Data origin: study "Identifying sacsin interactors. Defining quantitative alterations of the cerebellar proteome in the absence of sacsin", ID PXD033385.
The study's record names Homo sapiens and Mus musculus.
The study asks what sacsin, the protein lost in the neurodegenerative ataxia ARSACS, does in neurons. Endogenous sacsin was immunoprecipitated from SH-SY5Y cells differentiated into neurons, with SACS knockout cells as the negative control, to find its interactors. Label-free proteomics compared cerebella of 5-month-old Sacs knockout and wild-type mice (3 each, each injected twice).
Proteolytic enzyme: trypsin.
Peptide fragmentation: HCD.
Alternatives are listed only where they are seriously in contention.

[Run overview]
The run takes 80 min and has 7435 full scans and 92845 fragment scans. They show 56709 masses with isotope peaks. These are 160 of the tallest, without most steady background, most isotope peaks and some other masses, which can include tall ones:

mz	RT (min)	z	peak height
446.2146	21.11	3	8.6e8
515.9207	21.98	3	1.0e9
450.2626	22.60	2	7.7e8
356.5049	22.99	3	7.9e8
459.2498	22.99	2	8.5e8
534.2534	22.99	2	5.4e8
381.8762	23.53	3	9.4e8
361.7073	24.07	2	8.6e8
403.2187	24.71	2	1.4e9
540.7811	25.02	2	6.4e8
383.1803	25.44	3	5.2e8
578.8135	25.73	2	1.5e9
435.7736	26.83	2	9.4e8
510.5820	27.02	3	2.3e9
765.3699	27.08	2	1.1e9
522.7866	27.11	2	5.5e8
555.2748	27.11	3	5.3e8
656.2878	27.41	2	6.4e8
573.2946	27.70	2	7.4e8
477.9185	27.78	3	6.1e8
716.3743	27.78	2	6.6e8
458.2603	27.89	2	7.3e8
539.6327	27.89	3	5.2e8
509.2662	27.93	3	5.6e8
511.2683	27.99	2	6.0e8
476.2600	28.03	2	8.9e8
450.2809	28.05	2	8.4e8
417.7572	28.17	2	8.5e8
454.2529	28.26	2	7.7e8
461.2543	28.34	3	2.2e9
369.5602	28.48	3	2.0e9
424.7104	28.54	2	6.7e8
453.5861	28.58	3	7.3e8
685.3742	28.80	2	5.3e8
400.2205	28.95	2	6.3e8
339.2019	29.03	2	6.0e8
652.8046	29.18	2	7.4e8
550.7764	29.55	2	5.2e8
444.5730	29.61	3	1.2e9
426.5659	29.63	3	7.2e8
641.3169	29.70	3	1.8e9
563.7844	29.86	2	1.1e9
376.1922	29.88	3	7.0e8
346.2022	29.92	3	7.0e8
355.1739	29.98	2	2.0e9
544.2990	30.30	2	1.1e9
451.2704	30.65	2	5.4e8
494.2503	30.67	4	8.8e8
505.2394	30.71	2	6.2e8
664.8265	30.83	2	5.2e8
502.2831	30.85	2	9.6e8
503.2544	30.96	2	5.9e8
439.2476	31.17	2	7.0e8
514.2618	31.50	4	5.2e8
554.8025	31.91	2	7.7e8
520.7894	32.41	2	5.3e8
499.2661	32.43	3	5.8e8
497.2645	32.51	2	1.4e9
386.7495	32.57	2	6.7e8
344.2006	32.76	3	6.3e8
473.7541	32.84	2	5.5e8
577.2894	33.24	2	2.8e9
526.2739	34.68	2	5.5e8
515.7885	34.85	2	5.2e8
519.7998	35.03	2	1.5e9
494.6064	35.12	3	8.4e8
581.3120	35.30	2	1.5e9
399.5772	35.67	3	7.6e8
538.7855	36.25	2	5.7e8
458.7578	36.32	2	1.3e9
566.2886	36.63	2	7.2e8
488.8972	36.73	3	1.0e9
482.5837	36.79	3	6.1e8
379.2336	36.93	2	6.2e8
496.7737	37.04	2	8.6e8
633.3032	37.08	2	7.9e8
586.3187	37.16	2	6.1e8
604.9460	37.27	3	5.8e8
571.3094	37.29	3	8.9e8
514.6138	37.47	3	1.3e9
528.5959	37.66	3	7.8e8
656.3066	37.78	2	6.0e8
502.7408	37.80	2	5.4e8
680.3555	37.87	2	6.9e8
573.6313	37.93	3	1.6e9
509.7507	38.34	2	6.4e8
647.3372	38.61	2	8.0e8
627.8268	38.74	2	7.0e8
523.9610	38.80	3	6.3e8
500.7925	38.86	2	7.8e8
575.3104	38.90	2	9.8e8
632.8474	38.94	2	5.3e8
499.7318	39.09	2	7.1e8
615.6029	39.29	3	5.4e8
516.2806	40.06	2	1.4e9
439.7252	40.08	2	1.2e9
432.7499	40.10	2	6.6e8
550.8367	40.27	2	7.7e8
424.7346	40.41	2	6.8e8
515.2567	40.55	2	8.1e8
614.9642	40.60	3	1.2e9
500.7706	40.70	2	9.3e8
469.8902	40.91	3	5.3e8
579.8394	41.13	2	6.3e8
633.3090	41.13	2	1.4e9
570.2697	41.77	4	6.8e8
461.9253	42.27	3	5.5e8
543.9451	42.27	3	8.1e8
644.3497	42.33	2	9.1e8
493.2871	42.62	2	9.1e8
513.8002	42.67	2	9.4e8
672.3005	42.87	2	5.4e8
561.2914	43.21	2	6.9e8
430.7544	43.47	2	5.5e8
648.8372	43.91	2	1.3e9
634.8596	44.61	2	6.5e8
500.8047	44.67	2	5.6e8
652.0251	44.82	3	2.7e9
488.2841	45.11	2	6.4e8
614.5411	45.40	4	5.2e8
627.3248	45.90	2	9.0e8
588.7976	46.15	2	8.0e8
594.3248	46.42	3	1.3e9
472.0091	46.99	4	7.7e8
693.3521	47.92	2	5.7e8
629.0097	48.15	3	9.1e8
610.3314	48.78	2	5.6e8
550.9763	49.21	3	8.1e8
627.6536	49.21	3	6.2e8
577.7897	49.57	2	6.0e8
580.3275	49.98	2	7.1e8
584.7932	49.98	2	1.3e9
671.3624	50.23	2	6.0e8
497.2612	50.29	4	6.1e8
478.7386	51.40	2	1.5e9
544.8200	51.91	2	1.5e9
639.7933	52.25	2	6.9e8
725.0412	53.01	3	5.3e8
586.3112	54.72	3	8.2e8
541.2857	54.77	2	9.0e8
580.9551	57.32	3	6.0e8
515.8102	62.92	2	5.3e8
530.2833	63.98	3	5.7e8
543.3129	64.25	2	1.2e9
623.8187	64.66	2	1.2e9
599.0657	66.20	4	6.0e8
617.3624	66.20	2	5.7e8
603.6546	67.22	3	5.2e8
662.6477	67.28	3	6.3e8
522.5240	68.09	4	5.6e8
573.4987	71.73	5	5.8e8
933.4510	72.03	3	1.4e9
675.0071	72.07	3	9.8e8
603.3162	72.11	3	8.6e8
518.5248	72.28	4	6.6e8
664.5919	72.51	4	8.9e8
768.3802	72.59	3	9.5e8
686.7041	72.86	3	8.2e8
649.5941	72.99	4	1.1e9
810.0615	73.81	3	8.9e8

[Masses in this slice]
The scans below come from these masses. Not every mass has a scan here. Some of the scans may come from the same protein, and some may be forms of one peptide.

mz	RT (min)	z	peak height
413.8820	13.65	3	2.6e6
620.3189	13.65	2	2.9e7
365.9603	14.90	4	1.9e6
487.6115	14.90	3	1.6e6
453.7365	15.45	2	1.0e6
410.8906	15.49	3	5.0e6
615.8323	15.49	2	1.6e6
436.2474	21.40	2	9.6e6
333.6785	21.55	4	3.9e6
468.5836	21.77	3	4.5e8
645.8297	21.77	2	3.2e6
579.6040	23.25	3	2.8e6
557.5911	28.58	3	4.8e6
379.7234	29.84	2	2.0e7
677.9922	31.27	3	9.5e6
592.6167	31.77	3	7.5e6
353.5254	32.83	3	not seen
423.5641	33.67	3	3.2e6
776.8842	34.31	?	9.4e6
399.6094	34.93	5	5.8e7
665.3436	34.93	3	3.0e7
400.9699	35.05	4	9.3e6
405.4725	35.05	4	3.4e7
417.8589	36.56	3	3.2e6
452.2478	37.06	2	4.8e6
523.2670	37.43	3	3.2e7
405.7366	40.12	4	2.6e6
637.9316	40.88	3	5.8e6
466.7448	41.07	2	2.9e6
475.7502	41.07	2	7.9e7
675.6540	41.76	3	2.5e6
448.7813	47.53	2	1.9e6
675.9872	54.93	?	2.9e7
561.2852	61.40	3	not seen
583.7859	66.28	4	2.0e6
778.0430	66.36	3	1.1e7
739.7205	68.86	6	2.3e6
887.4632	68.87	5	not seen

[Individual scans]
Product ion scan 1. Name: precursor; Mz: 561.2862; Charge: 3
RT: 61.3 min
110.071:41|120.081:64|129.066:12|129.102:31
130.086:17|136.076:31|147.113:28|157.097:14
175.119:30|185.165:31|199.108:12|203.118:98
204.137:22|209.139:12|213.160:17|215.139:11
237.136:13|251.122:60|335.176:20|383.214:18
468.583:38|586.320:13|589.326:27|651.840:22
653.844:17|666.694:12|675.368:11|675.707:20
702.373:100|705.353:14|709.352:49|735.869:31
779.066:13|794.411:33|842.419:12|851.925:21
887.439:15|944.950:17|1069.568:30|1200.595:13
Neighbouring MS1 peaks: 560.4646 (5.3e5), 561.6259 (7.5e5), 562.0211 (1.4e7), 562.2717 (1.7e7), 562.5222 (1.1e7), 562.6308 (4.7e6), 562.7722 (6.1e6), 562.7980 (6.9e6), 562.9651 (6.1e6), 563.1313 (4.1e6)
Ion assignments:
| m/z | ion |
|---|---|
| 120.081 | imm(F) |
| 129.102 | y1-H2O |
| 130.086 | y1-NH3 |
| 147.113 | y1 |
| 204.137 | y2 |
| 251.122 | a2 |
| 335.176 | y3 |
| 468.583 | y12+++ |
| 589.326 | y10++ |
| 653.844 | y11++ |
| 702.373 | y12++ |
Likeliest peptide: FMPESPRFLLEMGK (0.90)

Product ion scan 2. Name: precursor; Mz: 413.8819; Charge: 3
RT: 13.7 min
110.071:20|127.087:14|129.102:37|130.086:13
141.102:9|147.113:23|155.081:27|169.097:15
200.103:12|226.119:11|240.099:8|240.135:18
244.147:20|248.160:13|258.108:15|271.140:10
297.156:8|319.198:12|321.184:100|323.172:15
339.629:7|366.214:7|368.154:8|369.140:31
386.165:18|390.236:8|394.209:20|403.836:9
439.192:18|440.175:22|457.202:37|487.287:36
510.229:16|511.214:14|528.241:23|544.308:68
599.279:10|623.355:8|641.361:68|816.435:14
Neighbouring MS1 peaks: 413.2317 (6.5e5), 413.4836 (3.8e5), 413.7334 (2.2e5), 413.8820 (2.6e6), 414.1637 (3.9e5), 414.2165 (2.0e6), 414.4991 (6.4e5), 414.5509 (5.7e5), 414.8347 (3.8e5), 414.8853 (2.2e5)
Ion assignments:
| m/z | ion |
|---|---|
| 127.087 | internal PG-CO |
| 129.102 | y1-H2O |
| 130.086 | y1-NH3 |
| 141.102 | internal AP-CO |
| 147.113 | y1 |
| 155.081 | internal PG |
| 169.097 | internal AP |
| 200.103 | internal QA |
| 226.119 | internal APG |
| 240.099 | b2-H2O |
| 240.135 | internal AAP |
| 244.147 | y5++ |
| 248.160 | y2 |
| 258.108 | b2 |
| 271.140 | internal QAA |
| 297.156 | internal AAPG |
| 319.198 | y3 |
| 321.184 | y7++ |
| 323.172 | internal APGP |
| 368.154 | b3-H2O |
| 369.140 | b3-NH3 |
| 386.165 | b3 |
| 390.236 | y4 |
| 394.209 | internal PGPAA |
| 439.192 | b4-H2O |
| 440.175 | b4-NH3 |
| 457.202 | b4 |
| 487.287 | y5 |
| 510.229 | b5-H2O |
| 511.214 | b5-NH3 |
| 528.241 | b5 |
| 544.308 | y6 |
| 599.279 | b6 |
| 623.355 | y7-H2O |
| 641.361 | y7 |
Likeliest peptide: QEQAAAPGPAATK (0.99)

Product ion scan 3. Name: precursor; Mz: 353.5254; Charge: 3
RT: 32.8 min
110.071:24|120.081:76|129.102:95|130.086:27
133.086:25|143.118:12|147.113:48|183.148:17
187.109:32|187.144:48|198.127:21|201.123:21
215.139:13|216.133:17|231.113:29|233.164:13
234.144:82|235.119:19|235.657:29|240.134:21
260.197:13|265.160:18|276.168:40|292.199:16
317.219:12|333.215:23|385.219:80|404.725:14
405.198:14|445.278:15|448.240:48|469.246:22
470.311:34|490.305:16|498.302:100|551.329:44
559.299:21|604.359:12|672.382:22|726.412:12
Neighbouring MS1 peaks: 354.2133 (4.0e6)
Ion assignments:
| m/z | ion |
|---|---|
| 110.071 | imm(H) |
| 120.081 | imm(F) |
| 129.102 | y1-H2O |
| 130.086 | y1-NH3 |
| 147.113 | y1 |
| 559.299 | y5 |
| 672.382 | y6 |
Likeliest peptide: ASDILAFGHK (0.80)

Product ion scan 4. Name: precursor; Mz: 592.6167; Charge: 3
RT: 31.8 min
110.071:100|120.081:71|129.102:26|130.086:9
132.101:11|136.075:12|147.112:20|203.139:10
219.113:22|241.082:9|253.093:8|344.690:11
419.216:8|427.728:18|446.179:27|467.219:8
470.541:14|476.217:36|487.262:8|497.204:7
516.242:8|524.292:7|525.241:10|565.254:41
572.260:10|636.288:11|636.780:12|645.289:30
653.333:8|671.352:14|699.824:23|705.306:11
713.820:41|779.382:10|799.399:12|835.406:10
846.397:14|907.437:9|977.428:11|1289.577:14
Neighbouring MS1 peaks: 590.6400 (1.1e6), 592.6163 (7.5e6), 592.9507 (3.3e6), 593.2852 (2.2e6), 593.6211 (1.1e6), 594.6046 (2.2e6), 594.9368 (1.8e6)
Ion assignments:
| m/z | ion |
|---|---|
| 110.071 | imm(H) |
| 120.081 | imm(F) |
| 132.101 | y1 |
| 203.139 | y2 |
| 219.113 | internal FA |
| 487.262 | y4 |
| 524.292 | b4-H2O |
| 572.260 | b9-NH3++ |
| 636.288 | b10-H2O++ |
| 636.780 | b10-NH3++ |
| 645.289 | b10++ |
| 653.333 | b5-H2O |
| 671.352 | b5 |
| 705.306 | b11-NH3++ |
| 713.820 | b11++ |
| 799.399 | b6 |
| 846.397 | y7 |
| 977.428 | y8 |
| 1289.577 | b10 |
Likeliest peptide: RKQEEQMETEHFAL (0.99)

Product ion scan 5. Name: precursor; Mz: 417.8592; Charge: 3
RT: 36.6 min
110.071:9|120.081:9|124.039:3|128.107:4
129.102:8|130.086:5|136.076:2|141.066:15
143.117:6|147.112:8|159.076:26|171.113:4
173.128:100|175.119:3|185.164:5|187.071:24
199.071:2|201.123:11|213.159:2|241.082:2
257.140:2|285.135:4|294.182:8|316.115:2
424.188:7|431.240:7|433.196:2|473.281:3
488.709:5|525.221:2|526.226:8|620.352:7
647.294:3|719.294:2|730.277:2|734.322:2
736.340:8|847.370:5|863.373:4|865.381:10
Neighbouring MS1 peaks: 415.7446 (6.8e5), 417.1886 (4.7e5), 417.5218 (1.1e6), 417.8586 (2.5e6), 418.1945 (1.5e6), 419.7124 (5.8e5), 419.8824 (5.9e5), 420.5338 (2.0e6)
Ion assignments:
| m/z | ion |
|---|---|
| 110.071 | imm(H) |
| 120.081 | imm(F) |
| 129.102 | y1-H2O |
| 130.086 | y1-NH3 |
| 143.117 | internal LG-CO |
| 147.112 | y1 |
| 159.076 | internal GE-CO |
| 171.113 | internal LG |
| 173.128 | a2 |
| 187.071 | internal GE |
| 201.123 | b2 |
| 257.140 | internal HF-CO |
| 285.135 | internal HF |
| 294.182 | y2 |
| 316.115 | internal GEE |
| 424.188 | y6-H2O++ |
| 431.240 | y3 |
| 433.196 | y6++ |
| 488.709 | y7-H2O++ |
| 526.226 | y8++ |
| 736.340 | y5 |
| 847.370 | y6-H2O |
| 865.381 | y6 |
Likeliest peptide: SLGEESW[+31.9898]HFK (0.90)

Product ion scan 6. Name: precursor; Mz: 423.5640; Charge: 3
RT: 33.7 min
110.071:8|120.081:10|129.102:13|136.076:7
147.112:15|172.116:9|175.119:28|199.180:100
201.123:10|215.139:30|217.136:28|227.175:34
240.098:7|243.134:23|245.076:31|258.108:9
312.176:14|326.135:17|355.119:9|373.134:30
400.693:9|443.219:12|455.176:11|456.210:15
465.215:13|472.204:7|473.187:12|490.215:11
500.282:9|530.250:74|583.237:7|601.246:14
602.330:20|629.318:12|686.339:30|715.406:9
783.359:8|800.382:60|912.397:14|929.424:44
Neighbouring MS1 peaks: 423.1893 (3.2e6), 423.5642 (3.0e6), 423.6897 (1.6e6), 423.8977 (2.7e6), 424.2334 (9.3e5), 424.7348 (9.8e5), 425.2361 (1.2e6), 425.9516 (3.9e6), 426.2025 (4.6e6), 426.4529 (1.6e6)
Ion assignments:
| m/z | ion |
|---|---|
| 110.071 | imm(H) |
| 175.119 | y1 |
| 199.180 | a2 |
| 215.139 | internal IE-CO |
| 227.175 | b2 |
| 243.134 | internal IE |
| 312.176 | y2 |
| 400.693 | y7++ |
| 443.219 | y3 |
| 456.210 | y8-H2O++ |
| 465.215 | y8++ |
| 530.250 | y4 |
| 629.318 | y5 |
| 686.339 | y6 |
| 783.359 | y7-NH3 |
| 800.382 | y7 |
| 912.397 | y8-NH3 |
| 929.424 | y8 |
Likeliest peptide: LLIENGVSMHR (0.99)

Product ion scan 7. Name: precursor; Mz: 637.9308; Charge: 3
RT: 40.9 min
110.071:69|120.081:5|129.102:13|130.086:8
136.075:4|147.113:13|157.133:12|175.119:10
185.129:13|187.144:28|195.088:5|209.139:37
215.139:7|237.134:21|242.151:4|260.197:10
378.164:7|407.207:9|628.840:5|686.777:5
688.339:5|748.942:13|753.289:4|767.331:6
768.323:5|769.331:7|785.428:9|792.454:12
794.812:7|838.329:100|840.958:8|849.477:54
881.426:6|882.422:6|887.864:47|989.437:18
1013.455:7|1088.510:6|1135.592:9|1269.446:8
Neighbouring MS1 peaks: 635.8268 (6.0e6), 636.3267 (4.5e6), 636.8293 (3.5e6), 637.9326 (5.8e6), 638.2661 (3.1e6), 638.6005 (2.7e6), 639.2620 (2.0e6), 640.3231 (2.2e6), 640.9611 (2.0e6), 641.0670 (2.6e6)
Ion assignments:
| m/z | ion |
|---|---|
| 110.071 | imm(H) |
| 175.119 | y1 |
| 209.139 | a2 |
| 237.134 | b2 |
| 407.207 | y3 |
| 686.777 | y11++ |
| 753.289 | b13++ |
| 794.812 | y13++ |
| 838.329 | y14++ |
| 887.864 | y15++ |
Likeliest peptide: HVSSEEMMRECADMTR (0.90)

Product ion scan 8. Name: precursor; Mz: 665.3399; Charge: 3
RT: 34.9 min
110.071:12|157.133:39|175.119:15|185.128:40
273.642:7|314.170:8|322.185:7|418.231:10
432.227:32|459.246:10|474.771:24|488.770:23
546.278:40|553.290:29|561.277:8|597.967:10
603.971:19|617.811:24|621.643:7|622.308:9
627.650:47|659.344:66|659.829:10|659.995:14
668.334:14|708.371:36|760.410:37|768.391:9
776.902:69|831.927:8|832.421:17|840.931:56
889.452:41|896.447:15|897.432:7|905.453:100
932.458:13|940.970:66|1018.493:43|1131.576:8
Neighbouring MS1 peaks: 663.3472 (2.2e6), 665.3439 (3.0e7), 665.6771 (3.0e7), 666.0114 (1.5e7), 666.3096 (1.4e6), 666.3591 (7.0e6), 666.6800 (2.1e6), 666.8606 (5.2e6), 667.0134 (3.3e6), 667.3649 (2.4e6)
Ion assignments:
| m/z | ion |
|---|---|
| 110.071 | imm(H) |
| 157.133 | a2 |
| 175.119 | y1 |
| 185.128 | b2 |
| 273.642 | y4++ |
| 314.170 | b3 |
| 322.185 | y2 |
| 432.227 | b7++ |
| 459.246 | y3 |
| 488.770 | b8++ |
| 546.278 | y4 |
| 553.290 | b9++ |
| 561.277 | b5-H2O |
| 603.971 | y14+++ |
| 617.811 | b10++ |
| 627.650 | y15+++ |
| 659.344 | precursor-H2O+++ |
| 668.334 | b11++ |
| 708.371 | y11++ |
| 760.410 | y6 |
| 768.391 | b13++ |
| 776.902 | y12++ |
| 831.927 | y13-H2O++ |
| 832.421 | y13-NH3++ |
| 840.931 | y13++ |
| 889.452 | y7 |
| 896.447 | y14-H2O++ |
| 905.453 | y14++ |
| 932.458 | y15-NH3++ |
| 940.970 | y15++ |
| 1018.493 | y8 |
| 1131.576 | y9 |
Likeliest peptide: LAEQHRQIEETLSHFR (0.90)

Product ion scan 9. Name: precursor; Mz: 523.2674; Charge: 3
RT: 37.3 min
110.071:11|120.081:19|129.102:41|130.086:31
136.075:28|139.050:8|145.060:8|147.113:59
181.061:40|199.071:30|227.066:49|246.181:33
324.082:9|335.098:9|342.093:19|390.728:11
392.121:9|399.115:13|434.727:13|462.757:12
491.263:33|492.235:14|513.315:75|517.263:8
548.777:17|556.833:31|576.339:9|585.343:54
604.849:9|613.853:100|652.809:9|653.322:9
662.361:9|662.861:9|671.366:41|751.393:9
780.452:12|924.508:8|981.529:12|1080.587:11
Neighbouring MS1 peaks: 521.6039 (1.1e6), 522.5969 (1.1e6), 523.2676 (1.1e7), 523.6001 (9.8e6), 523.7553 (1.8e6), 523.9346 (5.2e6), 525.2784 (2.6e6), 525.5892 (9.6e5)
Ion assignments:
| m/z | ion |
|---|---|
| 110.071 | imm(H) |
| 129.102 | y1-H2O |
| 130.086 | y1-NH3 |
| 136.075 | imm(Y) |
| 145.060 | internal GS |
| 147.113 | y1 |
| 199.071 | a2 |
| 227.066 | b2 |
| 246.181 | y2 |
| 324.082 | b3-H2O |
| 342.093 | b3 |
| 399.115 | b4 |
| 513.315 | y8++ |
| 517.263 | precursor-H2O+++ |
| 556.833 | y9++ |
| 576.339 | y10-H2O++ |
| 585.343 | y10++ |
| 604.849 | y11-H2O++ |
| 613.853 | y11++ |
| 652.809 | b12-H2O++ |
| 662.361 | y12-H2O++ |
| 662.861 | y12-H2O++ iso1 |
| 671.366 | y12++ |
| 780.452 | internal PIRHYL |
Likeliest peptide: [-17.0265]-QDDGGSPIRHYLVK (0.99)

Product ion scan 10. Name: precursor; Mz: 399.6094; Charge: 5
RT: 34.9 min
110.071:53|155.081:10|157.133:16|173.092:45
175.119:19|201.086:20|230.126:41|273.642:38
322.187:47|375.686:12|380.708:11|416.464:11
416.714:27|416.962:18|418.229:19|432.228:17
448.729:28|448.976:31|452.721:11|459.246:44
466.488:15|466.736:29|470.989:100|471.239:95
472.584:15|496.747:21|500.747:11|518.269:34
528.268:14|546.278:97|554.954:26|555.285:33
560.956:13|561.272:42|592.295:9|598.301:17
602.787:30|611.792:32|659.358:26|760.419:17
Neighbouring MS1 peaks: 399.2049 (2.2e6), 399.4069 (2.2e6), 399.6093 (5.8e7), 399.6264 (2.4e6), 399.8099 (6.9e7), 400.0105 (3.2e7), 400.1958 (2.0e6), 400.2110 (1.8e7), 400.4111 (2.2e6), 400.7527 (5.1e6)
The same neutral mass as scan 8, at another charge and at about the same time. Shared peaks include scan 8's b7++, y1, y2, y3, y4 and y4++.
Ion assignments:
| m/z | ion |
|---|---|
| 110.071 | imm(H) |
| 157.133 | a2 |
| 173.092 | internal AE-CO |
| 175.119 | y1 |
| 201.086 | internal AE |
| 230.126 | y3++ |
| 273.642 | y4++ |
| 322.187 | y2 |
| 380.708 | y6++ |
| 432.228 | b7++ |
| 459.246 | y3 |
| 472.584 | y11+++ |
| 500.747 | y8-H2O++ |
| 518.269 | y12+++ |
| 528.268 | y4-H2O |
| 546.278 | y4 |
| 560.956 | y13+++ |
| 561.272 | b5-H2O |
| 659.358 | y5 |
Likeliest peptide: LAEQHRQIEETLSHFR (0.99)

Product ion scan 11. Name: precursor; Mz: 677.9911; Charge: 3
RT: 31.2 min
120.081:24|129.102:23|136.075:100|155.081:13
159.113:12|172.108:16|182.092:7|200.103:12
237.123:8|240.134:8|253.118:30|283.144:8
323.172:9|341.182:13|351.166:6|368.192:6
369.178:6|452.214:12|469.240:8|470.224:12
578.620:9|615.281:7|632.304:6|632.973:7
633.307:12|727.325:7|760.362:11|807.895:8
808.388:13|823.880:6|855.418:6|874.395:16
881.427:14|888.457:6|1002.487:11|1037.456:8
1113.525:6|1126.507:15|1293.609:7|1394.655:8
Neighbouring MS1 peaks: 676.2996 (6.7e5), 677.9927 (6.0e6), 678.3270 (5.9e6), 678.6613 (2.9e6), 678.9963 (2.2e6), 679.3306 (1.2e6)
Ion assignments:
| m/z | ion |
|---|---|
| 120.081 | imm(F) |
| 136.075 | imm(Y) |
| 172.108 | a2 |
| 182.092 | b2-H2O |
| 200.103 | b2 |
| 253.118 | y2 |
| 341.182 | internal KPD |
| 368.192 | b4-H2O |
| 369.178 | b4-NH3 |
| 469.240 | b5-H2O |
| 470.224 | b5-NH3 |
| 632.304 | b6-H2O |
| 727.325 | internal PDKQEE |
| 760.362 | b7-H2O |
| 807.895 | b14-H2O++ |
| 808.388 | b14-NH3++ |
| 823.880 | y13++ |
| 881.427 | b15-H2O++ |
| 888.457 | b8-H2O |
| 1126.507 | y9 |
Likeliest peptide: QASVTYQKPDKQEEFYA (0.90)

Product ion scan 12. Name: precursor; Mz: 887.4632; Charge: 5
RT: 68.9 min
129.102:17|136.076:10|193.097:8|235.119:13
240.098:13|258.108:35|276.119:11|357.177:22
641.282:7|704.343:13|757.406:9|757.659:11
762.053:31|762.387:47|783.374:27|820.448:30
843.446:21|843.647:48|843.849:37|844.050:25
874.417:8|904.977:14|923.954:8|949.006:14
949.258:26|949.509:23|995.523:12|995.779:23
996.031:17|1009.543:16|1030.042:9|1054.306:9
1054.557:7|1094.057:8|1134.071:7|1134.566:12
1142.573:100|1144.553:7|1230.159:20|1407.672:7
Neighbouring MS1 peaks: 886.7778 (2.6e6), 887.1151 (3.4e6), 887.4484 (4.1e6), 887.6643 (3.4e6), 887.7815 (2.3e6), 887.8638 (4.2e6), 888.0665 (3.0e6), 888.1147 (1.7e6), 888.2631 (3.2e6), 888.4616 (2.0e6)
Ion assignments:
| m/z | ion |
|---|---|
| 129.102 | y1-H2O |
| 136.076 | imm(Y) |
| 193.097 | a2 |
| 641.282 | b5 |
| 704.343 | b12++ |
| 820.448 | y22+++ |
| 843.446 | y38^5 |
| 843.647 | y38^5 iso1 |
| 843.849 | y38^5 iso2 |
| 844.050 | y38^5 iso3 |
| 874.417 | b16++ |
| 904.977 | y16++ |
| 923.954 | b17++ |
| 1009.543 | y28+++ |
| 1230.159 | y22++ |
| 1407.672 | b12 |
Likeliest peptide: GYPHWPARVDEVPDGAVKPPTNKLPIFFFGTHETAFLGPK (0.60)

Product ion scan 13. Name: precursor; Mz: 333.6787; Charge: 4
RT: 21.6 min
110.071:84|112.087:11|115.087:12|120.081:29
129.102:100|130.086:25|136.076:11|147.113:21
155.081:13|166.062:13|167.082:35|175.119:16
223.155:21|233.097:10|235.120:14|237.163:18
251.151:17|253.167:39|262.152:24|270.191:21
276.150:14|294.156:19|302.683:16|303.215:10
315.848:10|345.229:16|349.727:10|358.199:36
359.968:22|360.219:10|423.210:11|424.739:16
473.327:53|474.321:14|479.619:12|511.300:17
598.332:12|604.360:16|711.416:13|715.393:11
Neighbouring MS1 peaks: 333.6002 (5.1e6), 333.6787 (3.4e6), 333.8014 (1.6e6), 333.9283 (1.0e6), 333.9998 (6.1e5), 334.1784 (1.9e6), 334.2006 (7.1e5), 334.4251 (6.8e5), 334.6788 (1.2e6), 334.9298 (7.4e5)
Ion assignments:
| m/z | ion |
|---|---|
| 112.087 | imm(R-NH3) |
| 129.102 | y1-H2O |
| 130.086 | y1-NH3 |
| 147.113 | y1 |
| 235.120 | b4-NH3++ |
| 237.163 | y4++ |
| 253.167 | b2-NH3 |
| 270.191 | b2 |
| 302.683 | y5++ |
| 303.215 | y2 |
| 358.199 | y6++ |
| 604.360 | y5 |
| 715.393 | y6 |
Likeliest peptide: LRSEME[-18.0106]MGLRK (0.75); LRS[-18.0106]EMEMGLRK (0.10); LRSE[-18.0106]MEMGLRK (0.05)
Localization is not certain.

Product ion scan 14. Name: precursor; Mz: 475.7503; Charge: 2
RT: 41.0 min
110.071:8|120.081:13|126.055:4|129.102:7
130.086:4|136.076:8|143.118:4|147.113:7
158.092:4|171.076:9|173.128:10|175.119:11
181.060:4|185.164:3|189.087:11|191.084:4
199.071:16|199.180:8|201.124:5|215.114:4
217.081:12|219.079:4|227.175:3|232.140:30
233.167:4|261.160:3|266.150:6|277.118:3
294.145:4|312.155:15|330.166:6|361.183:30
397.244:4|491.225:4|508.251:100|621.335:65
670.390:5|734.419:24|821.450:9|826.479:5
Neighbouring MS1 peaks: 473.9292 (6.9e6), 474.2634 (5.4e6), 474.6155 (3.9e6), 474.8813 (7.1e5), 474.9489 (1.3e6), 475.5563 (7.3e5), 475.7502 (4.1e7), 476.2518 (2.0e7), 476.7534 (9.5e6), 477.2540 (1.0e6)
Ion assignments:
| m/z | ion |
|---|---|
| 120.081 | imm(F) |
| 158.092 | y1-NH3 |
| 173.128 | internal SL-CO |
| 175.119 | y1 |
| 189.087 | a2 |
| 199.071 | b2-H2O |
| 199.180 | internal LL-CO |
| 201.124 | internal SL |
| 215.114 | y2-NH3 |
| 217.081 | b2 |
| 227.175 | internal LL |
| 232.140 | y2 |
| 233.167 | internal LF-CO |
| 261.160 | internal LF |
| 277.118 | internal FE |
| 312.155 | b3-H2O |
| 330.166 | b3 |
| 361.183 | y3 |
| 491.225 | y4-NH3 |
| 508.251 | y4 |
| 621.335 | y5 |
| 734.419 | y6 |
| 821.450 | y7 |
Likeliest peptide: ESLLFEGR (0.99)

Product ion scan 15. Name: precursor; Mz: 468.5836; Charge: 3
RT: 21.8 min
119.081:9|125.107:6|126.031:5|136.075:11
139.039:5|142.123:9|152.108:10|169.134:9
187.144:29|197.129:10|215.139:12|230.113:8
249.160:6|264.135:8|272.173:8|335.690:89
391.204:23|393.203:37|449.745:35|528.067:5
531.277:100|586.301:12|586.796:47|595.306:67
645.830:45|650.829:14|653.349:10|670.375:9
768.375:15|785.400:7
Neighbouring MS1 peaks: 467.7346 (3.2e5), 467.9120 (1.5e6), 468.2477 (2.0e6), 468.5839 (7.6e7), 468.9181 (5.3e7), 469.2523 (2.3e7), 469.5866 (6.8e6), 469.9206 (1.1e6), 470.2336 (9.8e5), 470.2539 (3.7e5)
Ion assignments:
| m/z | ion |
|---|---|
| 136.075 | imm(Y) |
| 187.144 | a2 |
| 197.129 | b2-H2O |
| 215.139 | b2 |
| 230.113 | internal TQ |
| 272.173 | y2 |
| 335.690 | y6++ |
| 393.203 | y7++ |
| 449.745 | y8++ |
| 531.277 | y9++ |
| 586.301 | y10-H2O++ |
| 586.796 | y10-NH3++ |
| 595.306 | y10++ |
| 645.830 | y11++ |
| 653.349 | y6-NH3 |
| 670.375 | y6 |
| 768.375 | y7-NH3 |
| 785.400 | y7 |
Likeliest peptide: LTQYIDGQGRPR (0.99)

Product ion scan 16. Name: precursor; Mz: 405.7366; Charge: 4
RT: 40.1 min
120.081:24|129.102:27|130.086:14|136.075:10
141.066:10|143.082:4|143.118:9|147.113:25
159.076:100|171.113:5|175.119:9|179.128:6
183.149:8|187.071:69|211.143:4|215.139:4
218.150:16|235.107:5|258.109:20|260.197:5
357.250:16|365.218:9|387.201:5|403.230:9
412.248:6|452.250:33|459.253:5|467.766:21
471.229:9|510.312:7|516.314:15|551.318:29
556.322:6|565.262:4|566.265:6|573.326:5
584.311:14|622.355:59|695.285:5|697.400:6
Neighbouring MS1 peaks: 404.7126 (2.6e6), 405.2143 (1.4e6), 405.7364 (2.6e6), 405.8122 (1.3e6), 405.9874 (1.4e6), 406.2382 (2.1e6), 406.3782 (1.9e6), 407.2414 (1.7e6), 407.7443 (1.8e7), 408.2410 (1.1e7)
Ion assignments:
| m/z | ion |
|---|---|
| 120.081 | imm(F) |
| 129.102 | y1-H2O |
| 130.086 | y1-NH3 |
| 147.113 | y1 |
| 179.128 | y3++ |
| 260.197 | y2 |
| 357.250 | y3 |
| 459.253 | b8-NH3++ |
| 467.766 | b8++ |
| 573.326 | y5 |
Likeliest peptide: KGFLFRGQISEPLK (0.90)

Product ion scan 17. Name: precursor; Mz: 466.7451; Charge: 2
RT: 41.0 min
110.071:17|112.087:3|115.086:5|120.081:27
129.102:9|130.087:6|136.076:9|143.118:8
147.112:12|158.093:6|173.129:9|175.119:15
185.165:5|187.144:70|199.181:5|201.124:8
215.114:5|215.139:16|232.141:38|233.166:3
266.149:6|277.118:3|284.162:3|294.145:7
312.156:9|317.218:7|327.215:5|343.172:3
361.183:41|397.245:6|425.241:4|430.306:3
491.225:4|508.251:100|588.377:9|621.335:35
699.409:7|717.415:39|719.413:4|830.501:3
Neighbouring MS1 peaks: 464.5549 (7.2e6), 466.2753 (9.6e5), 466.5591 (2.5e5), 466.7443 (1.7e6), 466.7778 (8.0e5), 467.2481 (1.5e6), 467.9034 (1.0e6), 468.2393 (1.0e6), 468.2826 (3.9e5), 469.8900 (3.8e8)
Ion assignments:
| m/z | ion |
|---|---|
| 112.087 | imm(R-NH3) |
| 120.081 | imm(F) |
| 158.093 | y1-NH3 |
| 175.119 | y1 |
| 215.114 | y2-NH3 |
| 232.141 | y2 |
| 277.118 | internal FE |
| 284.162 | a3 |
| 294.145 | b3-H2O |
| 312.156 | b3 |
| 343.172 | y3-H2O |
| 361.183 | y3 |
| 397.245 | a4 |
| 425.241 | b4 |
| 491.225 | y4-NH3 |
| 508.251 | y4 |
| 621.335 | y5 |
Likeliest peptide: ES[-18.0106]LLFEGR (0.50); E[-18.0106]SLLFEGR (0.40)
Localization is not certain.

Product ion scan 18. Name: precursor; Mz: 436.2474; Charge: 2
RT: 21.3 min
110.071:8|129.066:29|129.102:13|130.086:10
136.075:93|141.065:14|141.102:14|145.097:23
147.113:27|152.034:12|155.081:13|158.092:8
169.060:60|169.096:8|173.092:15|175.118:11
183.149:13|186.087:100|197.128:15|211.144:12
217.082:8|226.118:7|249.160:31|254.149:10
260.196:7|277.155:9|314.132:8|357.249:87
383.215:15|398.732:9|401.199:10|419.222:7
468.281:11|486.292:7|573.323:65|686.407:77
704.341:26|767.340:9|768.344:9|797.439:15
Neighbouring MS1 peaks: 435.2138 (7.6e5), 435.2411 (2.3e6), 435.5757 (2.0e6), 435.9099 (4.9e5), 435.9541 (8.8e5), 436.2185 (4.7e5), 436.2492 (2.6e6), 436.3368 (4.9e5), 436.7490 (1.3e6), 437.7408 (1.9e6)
Against scan 16, this peptide measures about 748.44 Da lighter. Shared peaks include that scan's y1, y2, y3 and y5.
Ion assignments:
| m/z | ion |
|---|---|
| 129.102 | y1-H2O |
| 130.086 | y1-NH3 |
| 147.113 | y1 |
| 158.092 | a2 |
| 169.060 | b2-NH3 |
| 183.149 | internal PL-CO |
| 186.087 | b2 |
| 211.144 | internal PL |
| 217.082 | internal SE |
| 260.196 | y2 |
| 314.132 | internal SEP |
| 357.249 | y3 |
| 398.732 | y7-H2O++ |
| 468.281 | y4-H2O |
| 486.292 | y4 |
| 573.323 | y5 |
| 686.407 | y6 |
| 797.439 | y7-NH3 |
Likeliest peptide: GQISEPLK (0.99)

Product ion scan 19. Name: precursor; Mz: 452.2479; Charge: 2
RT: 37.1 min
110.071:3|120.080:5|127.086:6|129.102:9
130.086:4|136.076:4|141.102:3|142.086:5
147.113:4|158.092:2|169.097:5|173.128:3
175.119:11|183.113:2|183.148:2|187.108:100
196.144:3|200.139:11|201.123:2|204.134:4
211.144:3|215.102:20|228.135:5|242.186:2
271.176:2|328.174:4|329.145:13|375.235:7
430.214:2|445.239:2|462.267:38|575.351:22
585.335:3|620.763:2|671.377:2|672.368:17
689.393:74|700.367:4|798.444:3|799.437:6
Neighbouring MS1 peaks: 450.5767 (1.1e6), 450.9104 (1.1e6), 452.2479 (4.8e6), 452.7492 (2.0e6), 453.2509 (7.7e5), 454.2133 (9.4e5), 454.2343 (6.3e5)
Ion assignments:
| m/z | ion |
|---|---|
| 158.092 | y1-NH3 |
| 173.128 | internal LS-CO |
| 175.119 | y1 |
| 183.113 | internal LS-H2O |
| 187.108 | a2 |
| 200.139 | internal NL-CO |
| 201.123 | internal LS |
| 215.102 | b2 |
| 228.135 | internal NL |
| 271.176 | y2-NH3 |
| 329.145 | b3 |
| 375.235 | y3 |
| 445.239 | y4-NH3 |
| 462.267 | y4 |
| 575.351 | y5 |
| 671.377 | y6-H2O |
| 672.368 | y6-NH3 |
| 689.393 | y6 |
Likeliest peptide: DVNLSSLR (0.99)

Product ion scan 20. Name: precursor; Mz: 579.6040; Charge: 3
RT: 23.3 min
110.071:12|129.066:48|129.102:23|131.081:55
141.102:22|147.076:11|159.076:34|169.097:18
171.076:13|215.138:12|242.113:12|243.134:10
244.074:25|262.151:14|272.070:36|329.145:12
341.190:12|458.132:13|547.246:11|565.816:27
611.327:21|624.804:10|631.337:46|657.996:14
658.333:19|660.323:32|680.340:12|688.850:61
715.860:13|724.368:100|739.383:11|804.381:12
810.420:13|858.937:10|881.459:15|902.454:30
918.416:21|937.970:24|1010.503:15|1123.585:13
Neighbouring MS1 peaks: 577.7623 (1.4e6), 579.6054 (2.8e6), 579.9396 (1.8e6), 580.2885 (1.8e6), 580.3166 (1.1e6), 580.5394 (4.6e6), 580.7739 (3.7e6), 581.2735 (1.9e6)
Ion assignments:
| m/z | ion |
|---|---|
| 129.102 | y1-H2O |
| 272.070 | b2-H2O |
| 329.145 | internal AQE |
| 458.132 | b4-H2O |
| 565.816 | y9++ |
| 631.337 | y10++ |
| 680.340 | y11-NH3++ |
| 688.850 | y11++ |
| 715.860 | y12-NH3++ |
| 724.368 | y12++ |
| 804.381 | y13++ |
Likeliest peptide: EC[+57.0215]ADMTRAQEELRK (0.90)

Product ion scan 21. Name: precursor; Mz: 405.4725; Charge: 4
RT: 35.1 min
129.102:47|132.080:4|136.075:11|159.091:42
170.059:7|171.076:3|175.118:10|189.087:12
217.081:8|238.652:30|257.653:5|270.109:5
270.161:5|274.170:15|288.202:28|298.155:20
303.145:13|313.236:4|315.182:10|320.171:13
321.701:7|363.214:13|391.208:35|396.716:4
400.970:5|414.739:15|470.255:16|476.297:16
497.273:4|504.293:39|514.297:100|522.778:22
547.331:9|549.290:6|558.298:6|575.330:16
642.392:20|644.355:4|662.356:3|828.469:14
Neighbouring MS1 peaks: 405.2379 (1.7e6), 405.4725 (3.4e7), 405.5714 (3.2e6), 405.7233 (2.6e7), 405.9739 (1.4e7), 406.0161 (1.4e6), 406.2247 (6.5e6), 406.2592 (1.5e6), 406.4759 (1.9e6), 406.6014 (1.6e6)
Ion assignments:
| m/z | ion |
|---|---|
| 136.075 | imm(Y) |
| 159.091 | imm(W) |
| 175.118 | y1 |
| 189.087 | internal SE-CO |
| 217.081 | internal SE |
| 257.653 | y4++ |
| 288.202 | y2 |
| 303.145 | b2-NH3 |
| 315.182 | internal WK |
| 320.171 | b2 |
| 321.701 | y5++ |
| 363.214 | a3 |
| 391.208 | b3 |
| 400.970 | precursor-H2O++++ |
| 414.739 | y6++ |
| 470.255 | y7-H2O++ |
| 476.297 | a4 |
| 497.273 | y4-NH3 |
| 504.293 | b4 |
| 514.297 | y4 |
| 522.778 | y8++ |
| 547.331 | a5 |
| 549.290 | y9-H2O++ |
| 558.298 | y9++ |
| 575.330 | b5 |
| 642.392 | y5 |
| 644.355 | b6-H2O |
| 662.356 | b6 |
| 828.469 | y6 |
Likeliest peptide: YRALASEWKPEIR (0.99)

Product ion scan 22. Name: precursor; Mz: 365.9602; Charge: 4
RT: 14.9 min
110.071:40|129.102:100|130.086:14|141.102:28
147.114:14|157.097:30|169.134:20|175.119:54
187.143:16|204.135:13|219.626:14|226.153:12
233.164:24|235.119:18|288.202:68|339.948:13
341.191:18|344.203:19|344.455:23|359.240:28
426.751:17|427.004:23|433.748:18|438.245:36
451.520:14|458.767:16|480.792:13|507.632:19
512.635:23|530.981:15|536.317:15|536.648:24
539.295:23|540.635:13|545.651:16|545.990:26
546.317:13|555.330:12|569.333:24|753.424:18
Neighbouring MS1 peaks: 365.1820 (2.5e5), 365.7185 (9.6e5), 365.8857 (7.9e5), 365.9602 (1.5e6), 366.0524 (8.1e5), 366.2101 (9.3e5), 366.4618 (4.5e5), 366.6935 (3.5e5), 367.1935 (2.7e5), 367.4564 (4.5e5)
Ion assignments:
| m/z | ion |
|---|---|
| 110.071 | imm(H) |
| 129.102 | y1-H2O |
| 130.086 | y1-NH3 |
| 147.114 | y1 |
| 157.097 | a2 |
| 204.135 | y2 |
| 219.626 | y4++ |
| 341.191 | y3 |
| 344.203 | y13++++ |
| 344.455 | y13++++ iso1 |
| 438.245 | y4 |
| 539.295 | y5 |
| 753.424 | y7 |
Likeliest peptide: SPAKPVQTITPHGK (0.90)

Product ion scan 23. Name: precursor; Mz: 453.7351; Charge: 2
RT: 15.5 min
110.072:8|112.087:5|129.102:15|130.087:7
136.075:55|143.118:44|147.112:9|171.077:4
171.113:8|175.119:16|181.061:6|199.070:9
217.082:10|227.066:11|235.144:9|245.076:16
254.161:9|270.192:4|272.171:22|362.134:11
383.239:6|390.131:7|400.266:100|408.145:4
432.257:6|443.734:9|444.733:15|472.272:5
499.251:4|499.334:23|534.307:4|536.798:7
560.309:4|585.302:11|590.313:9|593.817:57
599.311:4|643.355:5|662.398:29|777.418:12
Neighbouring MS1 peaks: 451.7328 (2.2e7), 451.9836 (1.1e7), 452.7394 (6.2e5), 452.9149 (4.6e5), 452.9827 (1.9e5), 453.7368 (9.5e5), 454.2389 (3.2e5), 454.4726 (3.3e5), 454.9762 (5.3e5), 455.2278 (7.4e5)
Ion assignments:
| m/z | ion |
|---|---|
| 112.087 | imm(R-NH3) |
| 129.102 | y1-H2O |
| 130.087 | y1-NH3 |
| 136.075 | imm(Y) |
| 147.112 | y1 |
| 217.082 | a2 |
| 227.066 | b2-H2O |
| 245.076 | b2 |
| 254.161 | internal PR |
| 383.239 | y3-NH3 |
| 390.131 | b3-H2O |
| 400.266 | y3 |
| 444.733 | precursor-H2O++ |
| 499.334 | y4 |
| 662.398 | y5 |
| 777.418 | y6 |
Likeliest peptide: EDYVPRK (0.99)

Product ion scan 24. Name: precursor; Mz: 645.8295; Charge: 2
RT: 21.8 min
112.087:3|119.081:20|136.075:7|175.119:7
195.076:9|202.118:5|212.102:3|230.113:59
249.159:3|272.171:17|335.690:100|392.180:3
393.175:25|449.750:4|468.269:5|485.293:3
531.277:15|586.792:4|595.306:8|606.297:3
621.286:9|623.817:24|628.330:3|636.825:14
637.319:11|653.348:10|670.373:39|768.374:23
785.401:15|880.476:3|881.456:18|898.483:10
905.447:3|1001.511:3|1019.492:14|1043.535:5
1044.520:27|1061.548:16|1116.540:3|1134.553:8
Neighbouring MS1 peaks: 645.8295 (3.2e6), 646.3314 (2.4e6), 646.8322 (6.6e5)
Compared with scan 15, the neutral mass is about 113.08 Da lighter. The two peak together, so the shorter may have broken off the longer in the ion source. Recurring here: scan 15's y2, y6, y6++, y7, y8++, y9++ and y10++.
Ion assignments:
| m/z | ion |
|---|---|
| 112.087 | imm(R-NH3) |
| 136.075 | imm(Y) |
| 175.119 | y1 |
| 202.118 | a2 |
| 212.102 | b2-H2O |
| 230.113 | b2 |
| 272.171 | y2 |
| 335.690 | y6++ |
| 392.180 | internal YID |
| 393.175 | b3 |
| 449.750 | y8++ |
| 468.269 | y4-NH3 |
| 485.293 | y4 |
| 531.277 | y9++ |
| 586.792 | y10-NH3++ |
| 595.306 | y10++ |
| 621.286 | b5 |
| 636.825 | precursor-H2O++ |
| 637.319 | precursor-NH3++ |
| 653.348 | y6-NH3 |
| 670.373 | y6 |
| 768.374 | y7-NH3 |
| 785.401 | y7 |
| 880.476 | y8-H2O |
| 881.456 | y8-NH3 |
| 898.483 | y8 |
| 1019.492 | b9 |
| 1043.535 | y9-H2O |
| 1044.520 | y9-NH3 |
| 1061.548 | y9 |
| 1116.540 | b10 |
Likeliest peptide: TQYIDGQGRPR (0.99)

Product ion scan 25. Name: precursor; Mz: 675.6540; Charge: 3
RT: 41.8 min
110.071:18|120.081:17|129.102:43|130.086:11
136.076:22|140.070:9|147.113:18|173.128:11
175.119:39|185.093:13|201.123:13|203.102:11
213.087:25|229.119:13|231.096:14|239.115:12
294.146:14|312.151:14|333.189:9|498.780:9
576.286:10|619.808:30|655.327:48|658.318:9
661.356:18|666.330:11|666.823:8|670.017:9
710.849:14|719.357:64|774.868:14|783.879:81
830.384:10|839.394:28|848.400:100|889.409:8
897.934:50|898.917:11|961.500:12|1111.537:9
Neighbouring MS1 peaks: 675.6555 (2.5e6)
Ion assignments:
| m/z | ion |
|---|---|
| 120.081 | imm(F) |
| 173.128 | internal TV-CO |
| 175.119 | y1 |
| 201.123 | internal TV |
| 203.102 | a2 |
| 213.087 | b2-H2O |
| 229.119 | internal VE |
| 231.096 | b2 |
| 312.151 | b3-H2O |
| 619.808 | y10++ |
| 655.327 | y11++ |
| 710.849 | y12-NH3++ |
| 719.357 | y12++ |
| 774.868 | y13-H2O++ |
| 783.879 | y13++ |
| 839.394 | y14-H2O++ |
| 848.400 | y14++ |
| 897.934 | y15++ |
Likeliest peptide: ETVEEQASTTERVFQDR (0.99)

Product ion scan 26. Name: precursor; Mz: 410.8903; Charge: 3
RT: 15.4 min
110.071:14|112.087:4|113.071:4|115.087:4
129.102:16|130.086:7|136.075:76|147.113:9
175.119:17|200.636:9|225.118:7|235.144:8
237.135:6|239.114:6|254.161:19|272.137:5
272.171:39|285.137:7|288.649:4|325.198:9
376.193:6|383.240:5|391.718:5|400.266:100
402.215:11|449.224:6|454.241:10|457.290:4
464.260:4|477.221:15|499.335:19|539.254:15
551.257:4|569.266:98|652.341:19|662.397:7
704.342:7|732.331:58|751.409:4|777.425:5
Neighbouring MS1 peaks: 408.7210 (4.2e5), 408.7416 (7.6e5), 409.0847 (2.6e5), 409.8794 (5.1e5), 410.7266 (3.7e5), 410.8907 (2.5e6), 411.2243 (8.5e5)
Against scan 23, this peptide measures about 324.19 Da heavier. Shared peaks include scan 23's y1, y3, y4, y5 and y6. Moved by the same mass: scan 23's b2 to 569.266 (b5 here).
Ion assignments:
| m/z | ion |
|---|---|
| 112.087 | imm(R-NH3) |
| 129.102 | y1-H2O |
| 130.086 | y1-NH3 |
| 136.075 | imm(Y) |
| 147.113 | y1 |
| 200.636 | y3++ |
| 237.135 | b2-NH3 |
| 254.161 | b2 |
| 285.137 | b5++ |
| 325.198 | b3 |
| 383.240 | y3-NH3 |
| 400.266 | y3 |
| 454.241 | b4 |
| 499.335 | y4 |
| 551.257 | b5-H2O |
| 569.266 | b5 |
| 662.397 | y5 |
| 732.331 | b6 |
| 777.425 | y6 |
Likeliest peptide: RPAEDYVPRK (0.99)

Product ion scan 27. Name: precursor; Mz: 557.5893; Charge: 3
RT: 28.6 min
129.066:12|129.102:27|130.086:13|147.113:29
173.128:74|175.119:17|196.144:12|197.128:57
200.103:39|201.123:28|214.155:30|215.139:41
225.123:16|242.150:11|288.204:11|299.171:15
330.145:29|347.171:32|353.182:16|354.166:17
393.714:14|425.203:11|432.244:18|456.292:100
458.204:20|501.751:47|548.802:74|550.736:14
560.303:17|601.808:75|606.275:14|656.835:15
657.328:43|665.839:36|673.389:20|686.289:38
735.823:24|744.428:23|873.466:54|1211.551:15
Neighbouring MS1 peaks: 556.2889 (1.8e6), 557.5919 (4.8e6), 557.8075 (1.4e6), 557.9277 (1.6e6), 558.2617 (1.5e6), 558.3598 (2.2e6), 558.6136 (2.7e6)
Ion assignments:
| m/z | ion |
|---|---|
| 129.102 | y1-H2O |
| 130.086 | y1-NH3 |
| 147.113 | y1 |
| 173.128 | a2 |
| 201.123 | b2 |
| 606.275 | y10++ |
| 686.289 | y11++ |
| 735.823 | y12++ |
| 1211.551 | y10 |
Likeliest peptide: SLVC[+57.0215]SGFEKEEEEK (0.90)

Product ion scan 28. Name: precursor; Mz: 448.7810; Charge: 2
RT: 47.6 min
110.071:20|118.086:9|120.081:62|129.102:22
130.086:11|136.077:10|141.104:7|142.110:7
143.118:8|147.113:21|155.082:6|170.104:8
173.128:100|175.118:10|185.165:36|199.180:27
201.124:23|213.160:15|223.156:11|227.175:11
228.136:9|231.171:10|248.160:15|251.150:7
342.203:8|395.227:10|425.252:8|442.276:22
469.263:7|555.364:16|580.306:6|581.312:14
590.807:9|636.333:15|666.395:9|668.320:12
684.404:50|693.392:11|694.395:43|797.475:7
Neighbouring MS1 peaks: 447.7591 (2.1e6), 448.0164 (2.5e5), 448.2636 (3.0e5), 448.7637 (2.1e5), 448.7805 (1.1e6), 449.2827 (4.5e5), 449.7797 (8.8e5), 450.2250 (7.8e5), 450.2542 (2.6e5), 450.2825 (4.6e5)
Ion assignments:
| m/z | ion |
|---|---|
| 175.118 | y1 |
| 185.165 | a2 |
| 213.160 | b2 |
| 342.203 | b3 |
| 425.252 | y4-NH3 |
| 442.276 | y4 |
| 555.364 | y5 |
| 666.395 | y6-H2O |
| 684.404 | y6 |
| 797.475 | y7 |
Likeliest peptide: VIELPGIR (0.99)

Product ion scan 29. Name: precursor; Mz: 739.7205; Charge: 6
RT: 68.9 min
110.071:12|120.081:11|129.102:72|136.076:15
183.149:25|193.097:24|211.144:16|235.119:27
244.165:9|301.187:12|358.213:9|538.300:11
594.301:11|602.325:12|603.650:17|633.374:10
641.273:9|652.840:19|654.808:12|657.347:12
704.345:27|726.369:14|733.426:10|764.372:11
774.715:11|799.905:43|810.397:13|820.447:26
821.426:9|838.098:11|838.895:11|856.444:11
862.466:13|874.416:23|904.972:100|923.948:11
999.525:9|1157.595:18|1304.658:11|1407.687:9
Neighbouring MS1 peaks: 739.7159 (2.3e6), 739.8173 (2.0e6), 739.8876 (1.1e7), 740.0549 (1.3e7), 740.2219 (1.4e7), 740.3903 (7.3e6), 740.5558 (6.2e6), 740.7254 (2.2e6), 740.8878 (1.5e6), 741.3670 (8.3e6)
Ion assignments:
| m/z | ion |
|---|---|
| 110.071 | imm(H) |
| 120.081 | imm(F) |
| 129.102 | y1-H2O |
| 136.076 | imm(Y) |
| 183.149 | internal LP-CO |
| 193.097 | a2 |
| 211.144 | internal LP |
| 235.119 | internal PH |
| 244.165 | y2 |
| 301.187 | y3 |
| 358.213 | y7-H2O++ |
| 538.300 | internal PPTNK |
| 603.650 | y16+++ |
| 652.840 | y12++ |
| 654.808 | b11++ |
| 704.345 | b12++ |
| 726.369 | y13++ |
| 733.426 | y7 |
| 799.905 | y14++ |
| 810.397 | b14++ |
| 820.447 | y22+++ |
| 838.098 | b23+++ |
| 838.895 | b15++ |
| 856.444 | y15++ |
| 862.466 | y8 |
| 874.416 | b16++ |
| 904.972 | y16++ |
| 923.948 | b17++ |
| 999.525 | y9 |
| 1157.595 | y11 |
| 1304.658 | y12 |
| 1407.687 | b12 |
Likeliest peptide: GYPHWPARVDEVPDGAVKPPTNKLPIFFFGTHETAFLGPK (0.99)

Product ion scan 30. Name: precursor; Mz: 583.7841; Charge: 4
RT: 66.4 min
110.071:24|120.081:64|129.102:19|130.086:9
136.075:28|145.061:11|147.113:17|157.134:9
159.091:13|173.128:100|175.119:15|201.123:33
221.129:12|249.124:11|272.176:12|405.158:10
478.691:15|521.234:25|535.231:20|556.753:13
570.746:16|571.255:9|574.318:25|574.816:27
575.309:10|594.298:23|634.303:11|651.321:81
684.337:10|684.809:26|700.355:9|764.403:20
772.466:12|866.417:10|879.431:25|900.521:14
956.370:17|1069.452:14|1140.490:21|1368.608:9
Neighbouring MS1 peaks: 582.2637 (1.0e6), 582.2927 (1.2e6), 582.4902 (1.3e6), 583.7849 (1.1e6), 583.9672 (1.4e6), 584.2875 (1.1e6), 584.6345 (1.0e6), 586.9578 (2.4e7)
Ion assignments:
| m/z | ion |
|---|---|
| 110.071 | imm(H) |
| 120.081 | imm(F) |
| 173.128 | a2 |
| 175.119 | y1 |
| 201.123 | b2 |
| 594.298 | y5 |
| 651.321 | y6 |
| 764.403 | y7 |
| 879.431 | y8 |
Likeliest peptide: SIPDGTEHGDFLALDLGGTNFR (0.90)

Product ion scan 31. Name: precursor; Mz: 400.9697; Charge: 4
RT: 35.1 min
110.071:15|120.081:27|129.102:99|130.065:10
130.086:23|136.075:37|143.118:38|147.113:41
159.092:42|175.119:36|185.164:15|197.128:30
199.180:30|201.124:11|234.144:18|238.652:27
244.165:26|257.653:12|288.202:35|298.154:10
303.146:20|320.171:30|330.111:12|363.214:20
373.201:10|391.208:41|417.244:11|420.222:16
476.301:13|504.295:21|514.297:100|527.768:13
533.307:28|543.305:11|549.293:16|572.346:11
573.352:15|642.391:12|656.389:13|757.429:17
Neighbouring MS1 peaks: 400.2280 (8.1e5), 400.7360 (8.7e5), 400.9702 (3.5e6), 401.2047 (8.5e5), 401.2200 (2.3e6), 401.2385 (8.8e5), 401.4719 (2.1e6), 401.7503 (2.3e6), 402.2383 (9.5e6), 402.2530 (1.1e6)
Ion assignments:
| m/z | ion |
|---|---|
| 136.075 | imm(Y) |
| 159.092 | imm(W) |
| 175.119 | y1 |
| 257.653 | y4++ |
| 288.202 | y2 |
| 303.146 | b2-NH3 |
| 320.171 | b2 |
| 363.214 | a3 |
| 373.201 | b3-H2O |
| 391.208 | b3 |
| 417.244 | y3 |
| 476.301 | a4 |
| 504.295 | b4 |
| 514.297 | y4 |
| 549.293 | y9++ |
| 642.391 | y5 |
Likeliest peptide: YRALAS[-18.0106]EWKPEIR (0.50); YRALASE[-18.0106]WKPEIR (0.40)
Localization is not certain.

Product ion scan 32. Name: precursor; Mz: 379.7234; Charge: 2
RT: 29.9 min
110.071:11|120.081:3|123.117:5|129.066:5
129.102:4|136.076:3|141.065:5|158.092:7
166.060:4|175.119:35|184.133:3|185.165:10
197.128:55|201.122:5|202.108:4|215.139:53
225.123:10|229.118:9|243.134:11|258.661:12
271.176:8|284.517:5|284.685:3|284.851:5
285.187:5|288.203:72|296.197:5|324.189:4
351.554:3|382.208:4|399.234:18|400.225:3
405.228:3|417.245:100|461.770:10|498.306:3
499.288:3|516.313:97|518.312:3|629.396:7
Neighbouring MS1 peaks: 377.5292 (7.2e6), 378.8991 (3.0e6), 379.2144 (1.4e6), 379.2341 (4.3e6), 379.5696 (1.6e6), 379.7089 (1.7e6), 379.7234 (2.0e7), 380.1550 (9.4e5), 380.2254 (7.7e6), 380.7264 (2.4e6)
Ion assignments:
| m/z | ion |
|---|---|
| 129.102 | y1-H2O |
| 201.122 | y2-NH3 |
| 215.139 | a2 |
| 225.123 | b2-H2O |
| 243.134 | b2 |
| 258.661 | y5++ |
| 324.189 | b3-H2O |
| 399.234 | y4-H2O |
| 417.245 | y4 |
| 499.288 | y5-NH3 |
| 516.313 | y5 |
| 629.396 | y6 |
Likeliest peptide: ELVAQAK (0.40); ELPSGKK (0.05)
The evidence is split between these peptides.

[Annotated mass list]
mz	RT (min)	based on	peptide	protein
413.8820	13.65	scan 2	QEQAAAPGPAATK	Cend1
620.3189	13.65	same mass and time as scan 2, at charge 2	QEQAAAPGPAATK	Cend1
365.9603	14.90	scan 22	SPAKPVQTITPHGK	Stxbp5
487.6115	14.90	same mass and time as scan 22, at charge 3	SPAKPVQTITPHGK	Stxbp5
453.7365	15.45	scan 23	EDYVPRK	Tceal3 (or a close relative)
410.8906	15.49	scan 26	RPAEDYVPRK	Tceal3 (or a close relative)
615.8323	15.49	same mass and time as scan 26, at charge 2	RPAEDYVPRK	Tceal3 (or a close relative)
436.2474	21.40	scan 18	GQISEPLK	Hk1
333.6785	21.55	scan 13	LRSEME[-18.0106]MGLRK (site uncertain)	Hk1
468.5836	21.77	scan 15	LTQYIDGQGRPR	Camk2b (or a close relative)
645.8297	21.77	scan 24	TQYIDGQGRPR	Camk2b (or a close relative)
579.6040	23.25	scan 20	EC[+57.0215]ADMTRAQEELRK	Tceal3 (or a close relative)
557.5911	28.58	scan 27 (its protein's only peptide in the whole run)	SLVC[+57.0215]SGFEKEEEEK	Cmc4 (rests on one peptide)
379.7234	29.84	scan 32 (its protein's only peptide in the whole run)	ELVAQAK (only a guess)	Bok, if the peptide is right (rests on one peptide)
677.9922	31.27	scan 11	QASVTYQKPDKQEEFYA	Sdc3
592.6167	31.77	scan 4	RKQEEQMETEHFAL	a variant or close relative of Psip1
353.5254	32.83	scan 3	ASDILAFGHK (uncertain)	Trpm3, if the peptide is right
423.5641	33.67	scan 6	LLIENGVSMHR	Trpm3
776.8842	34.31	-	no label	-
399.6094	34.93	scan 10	LAEQHRQIEETLSHFR	Hk1
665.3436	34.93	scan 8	LAEQHRQIEETLSHFR	Hk1
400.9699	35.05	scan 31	YRALAS[-18.0106]EWKPEIR (site uncertain)	Ncam1
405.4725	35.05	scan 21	YRALASEWKPEIR	Ncam1
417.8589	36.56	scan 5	SLGEESW[+31.9898]HFK	Ncam1
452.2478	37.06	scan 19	DVNLSSLR	Dip2c
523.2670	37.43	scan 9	[-17.0265]-QDDGGSPIRHYLVK	Ncam1
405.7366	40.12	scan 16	KGFLFRGQISEPLK	Hk1
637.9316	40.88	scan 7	HVSSEEMMRECADMTR	Tceal3 (or a close relative)
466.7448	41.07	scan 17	ES[-18.0106]LLFEGR (site uncertain)	Hk1
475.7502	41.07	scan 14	ESLLFEGR	Hk1
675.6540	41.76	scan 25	ETVEEQASTTERVFQDR	Cul4b
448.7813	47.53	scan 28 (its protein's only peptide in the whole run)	VIELPGIR	Usp11 (rests on one peptide)
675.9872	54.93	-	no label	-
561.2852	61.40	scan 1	FMPESPRFLLEMGK	Sv2b
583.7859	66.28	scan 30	SIPDGTEHGDFLALDLGGTNFR	Hk1
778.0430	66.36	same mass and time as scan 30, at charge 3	SIPDGTEHGDFLALDLGGTNFR	Hk1
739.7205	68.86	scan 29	GYPHWPARVDEVPDGAVKPPTNKLPIFFFGTHETAFLGPK	Psip1
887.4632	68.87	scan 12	GYPHWPARVDEVPDGAVKPPTNKLPIFFFGTHETAFLGPK (uncertain)	Psip1, if the peptide is right

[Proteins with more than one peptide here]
- Scans 4 and 29: 2 peptides of PC4 and SFRS1-interacting protein (Psip1, Q99JF8) or of its close relatives. Scan 12 may belong here too.
- Scans 5, 9, 21 and 31: 3 peptides of Neural cell adhesion molecule 1 (Ncam1, P13595). These scans cover residues 540-549 and 625-651 of its 1115 residues.
- Scans 7, 20, 23 and 26: 4 peptides of Transcription elongation factor A protein-like 3 (Tceal3, Q8R0A5). These scans cover residues 99-108 and 132-154 of its 200 residues. Each could also come from a close relative.
- Scans 8, 10, 13, 14, 16, 17, 18 and 30: 6 peptides of Hexokinase-1 (Hk1, P17710). These scans cover residues 372-379, 519-534, 547-557, 574-595 and 820-833 of its 974 residues.
- Scans 15 and 24: 2 peptides of Calcium/calmodulin-dependent protein kinase type II subunit beta (Camk2b, P28652). These scans cover residues 498-509 of its 542 residues. Each could also come from a close relative.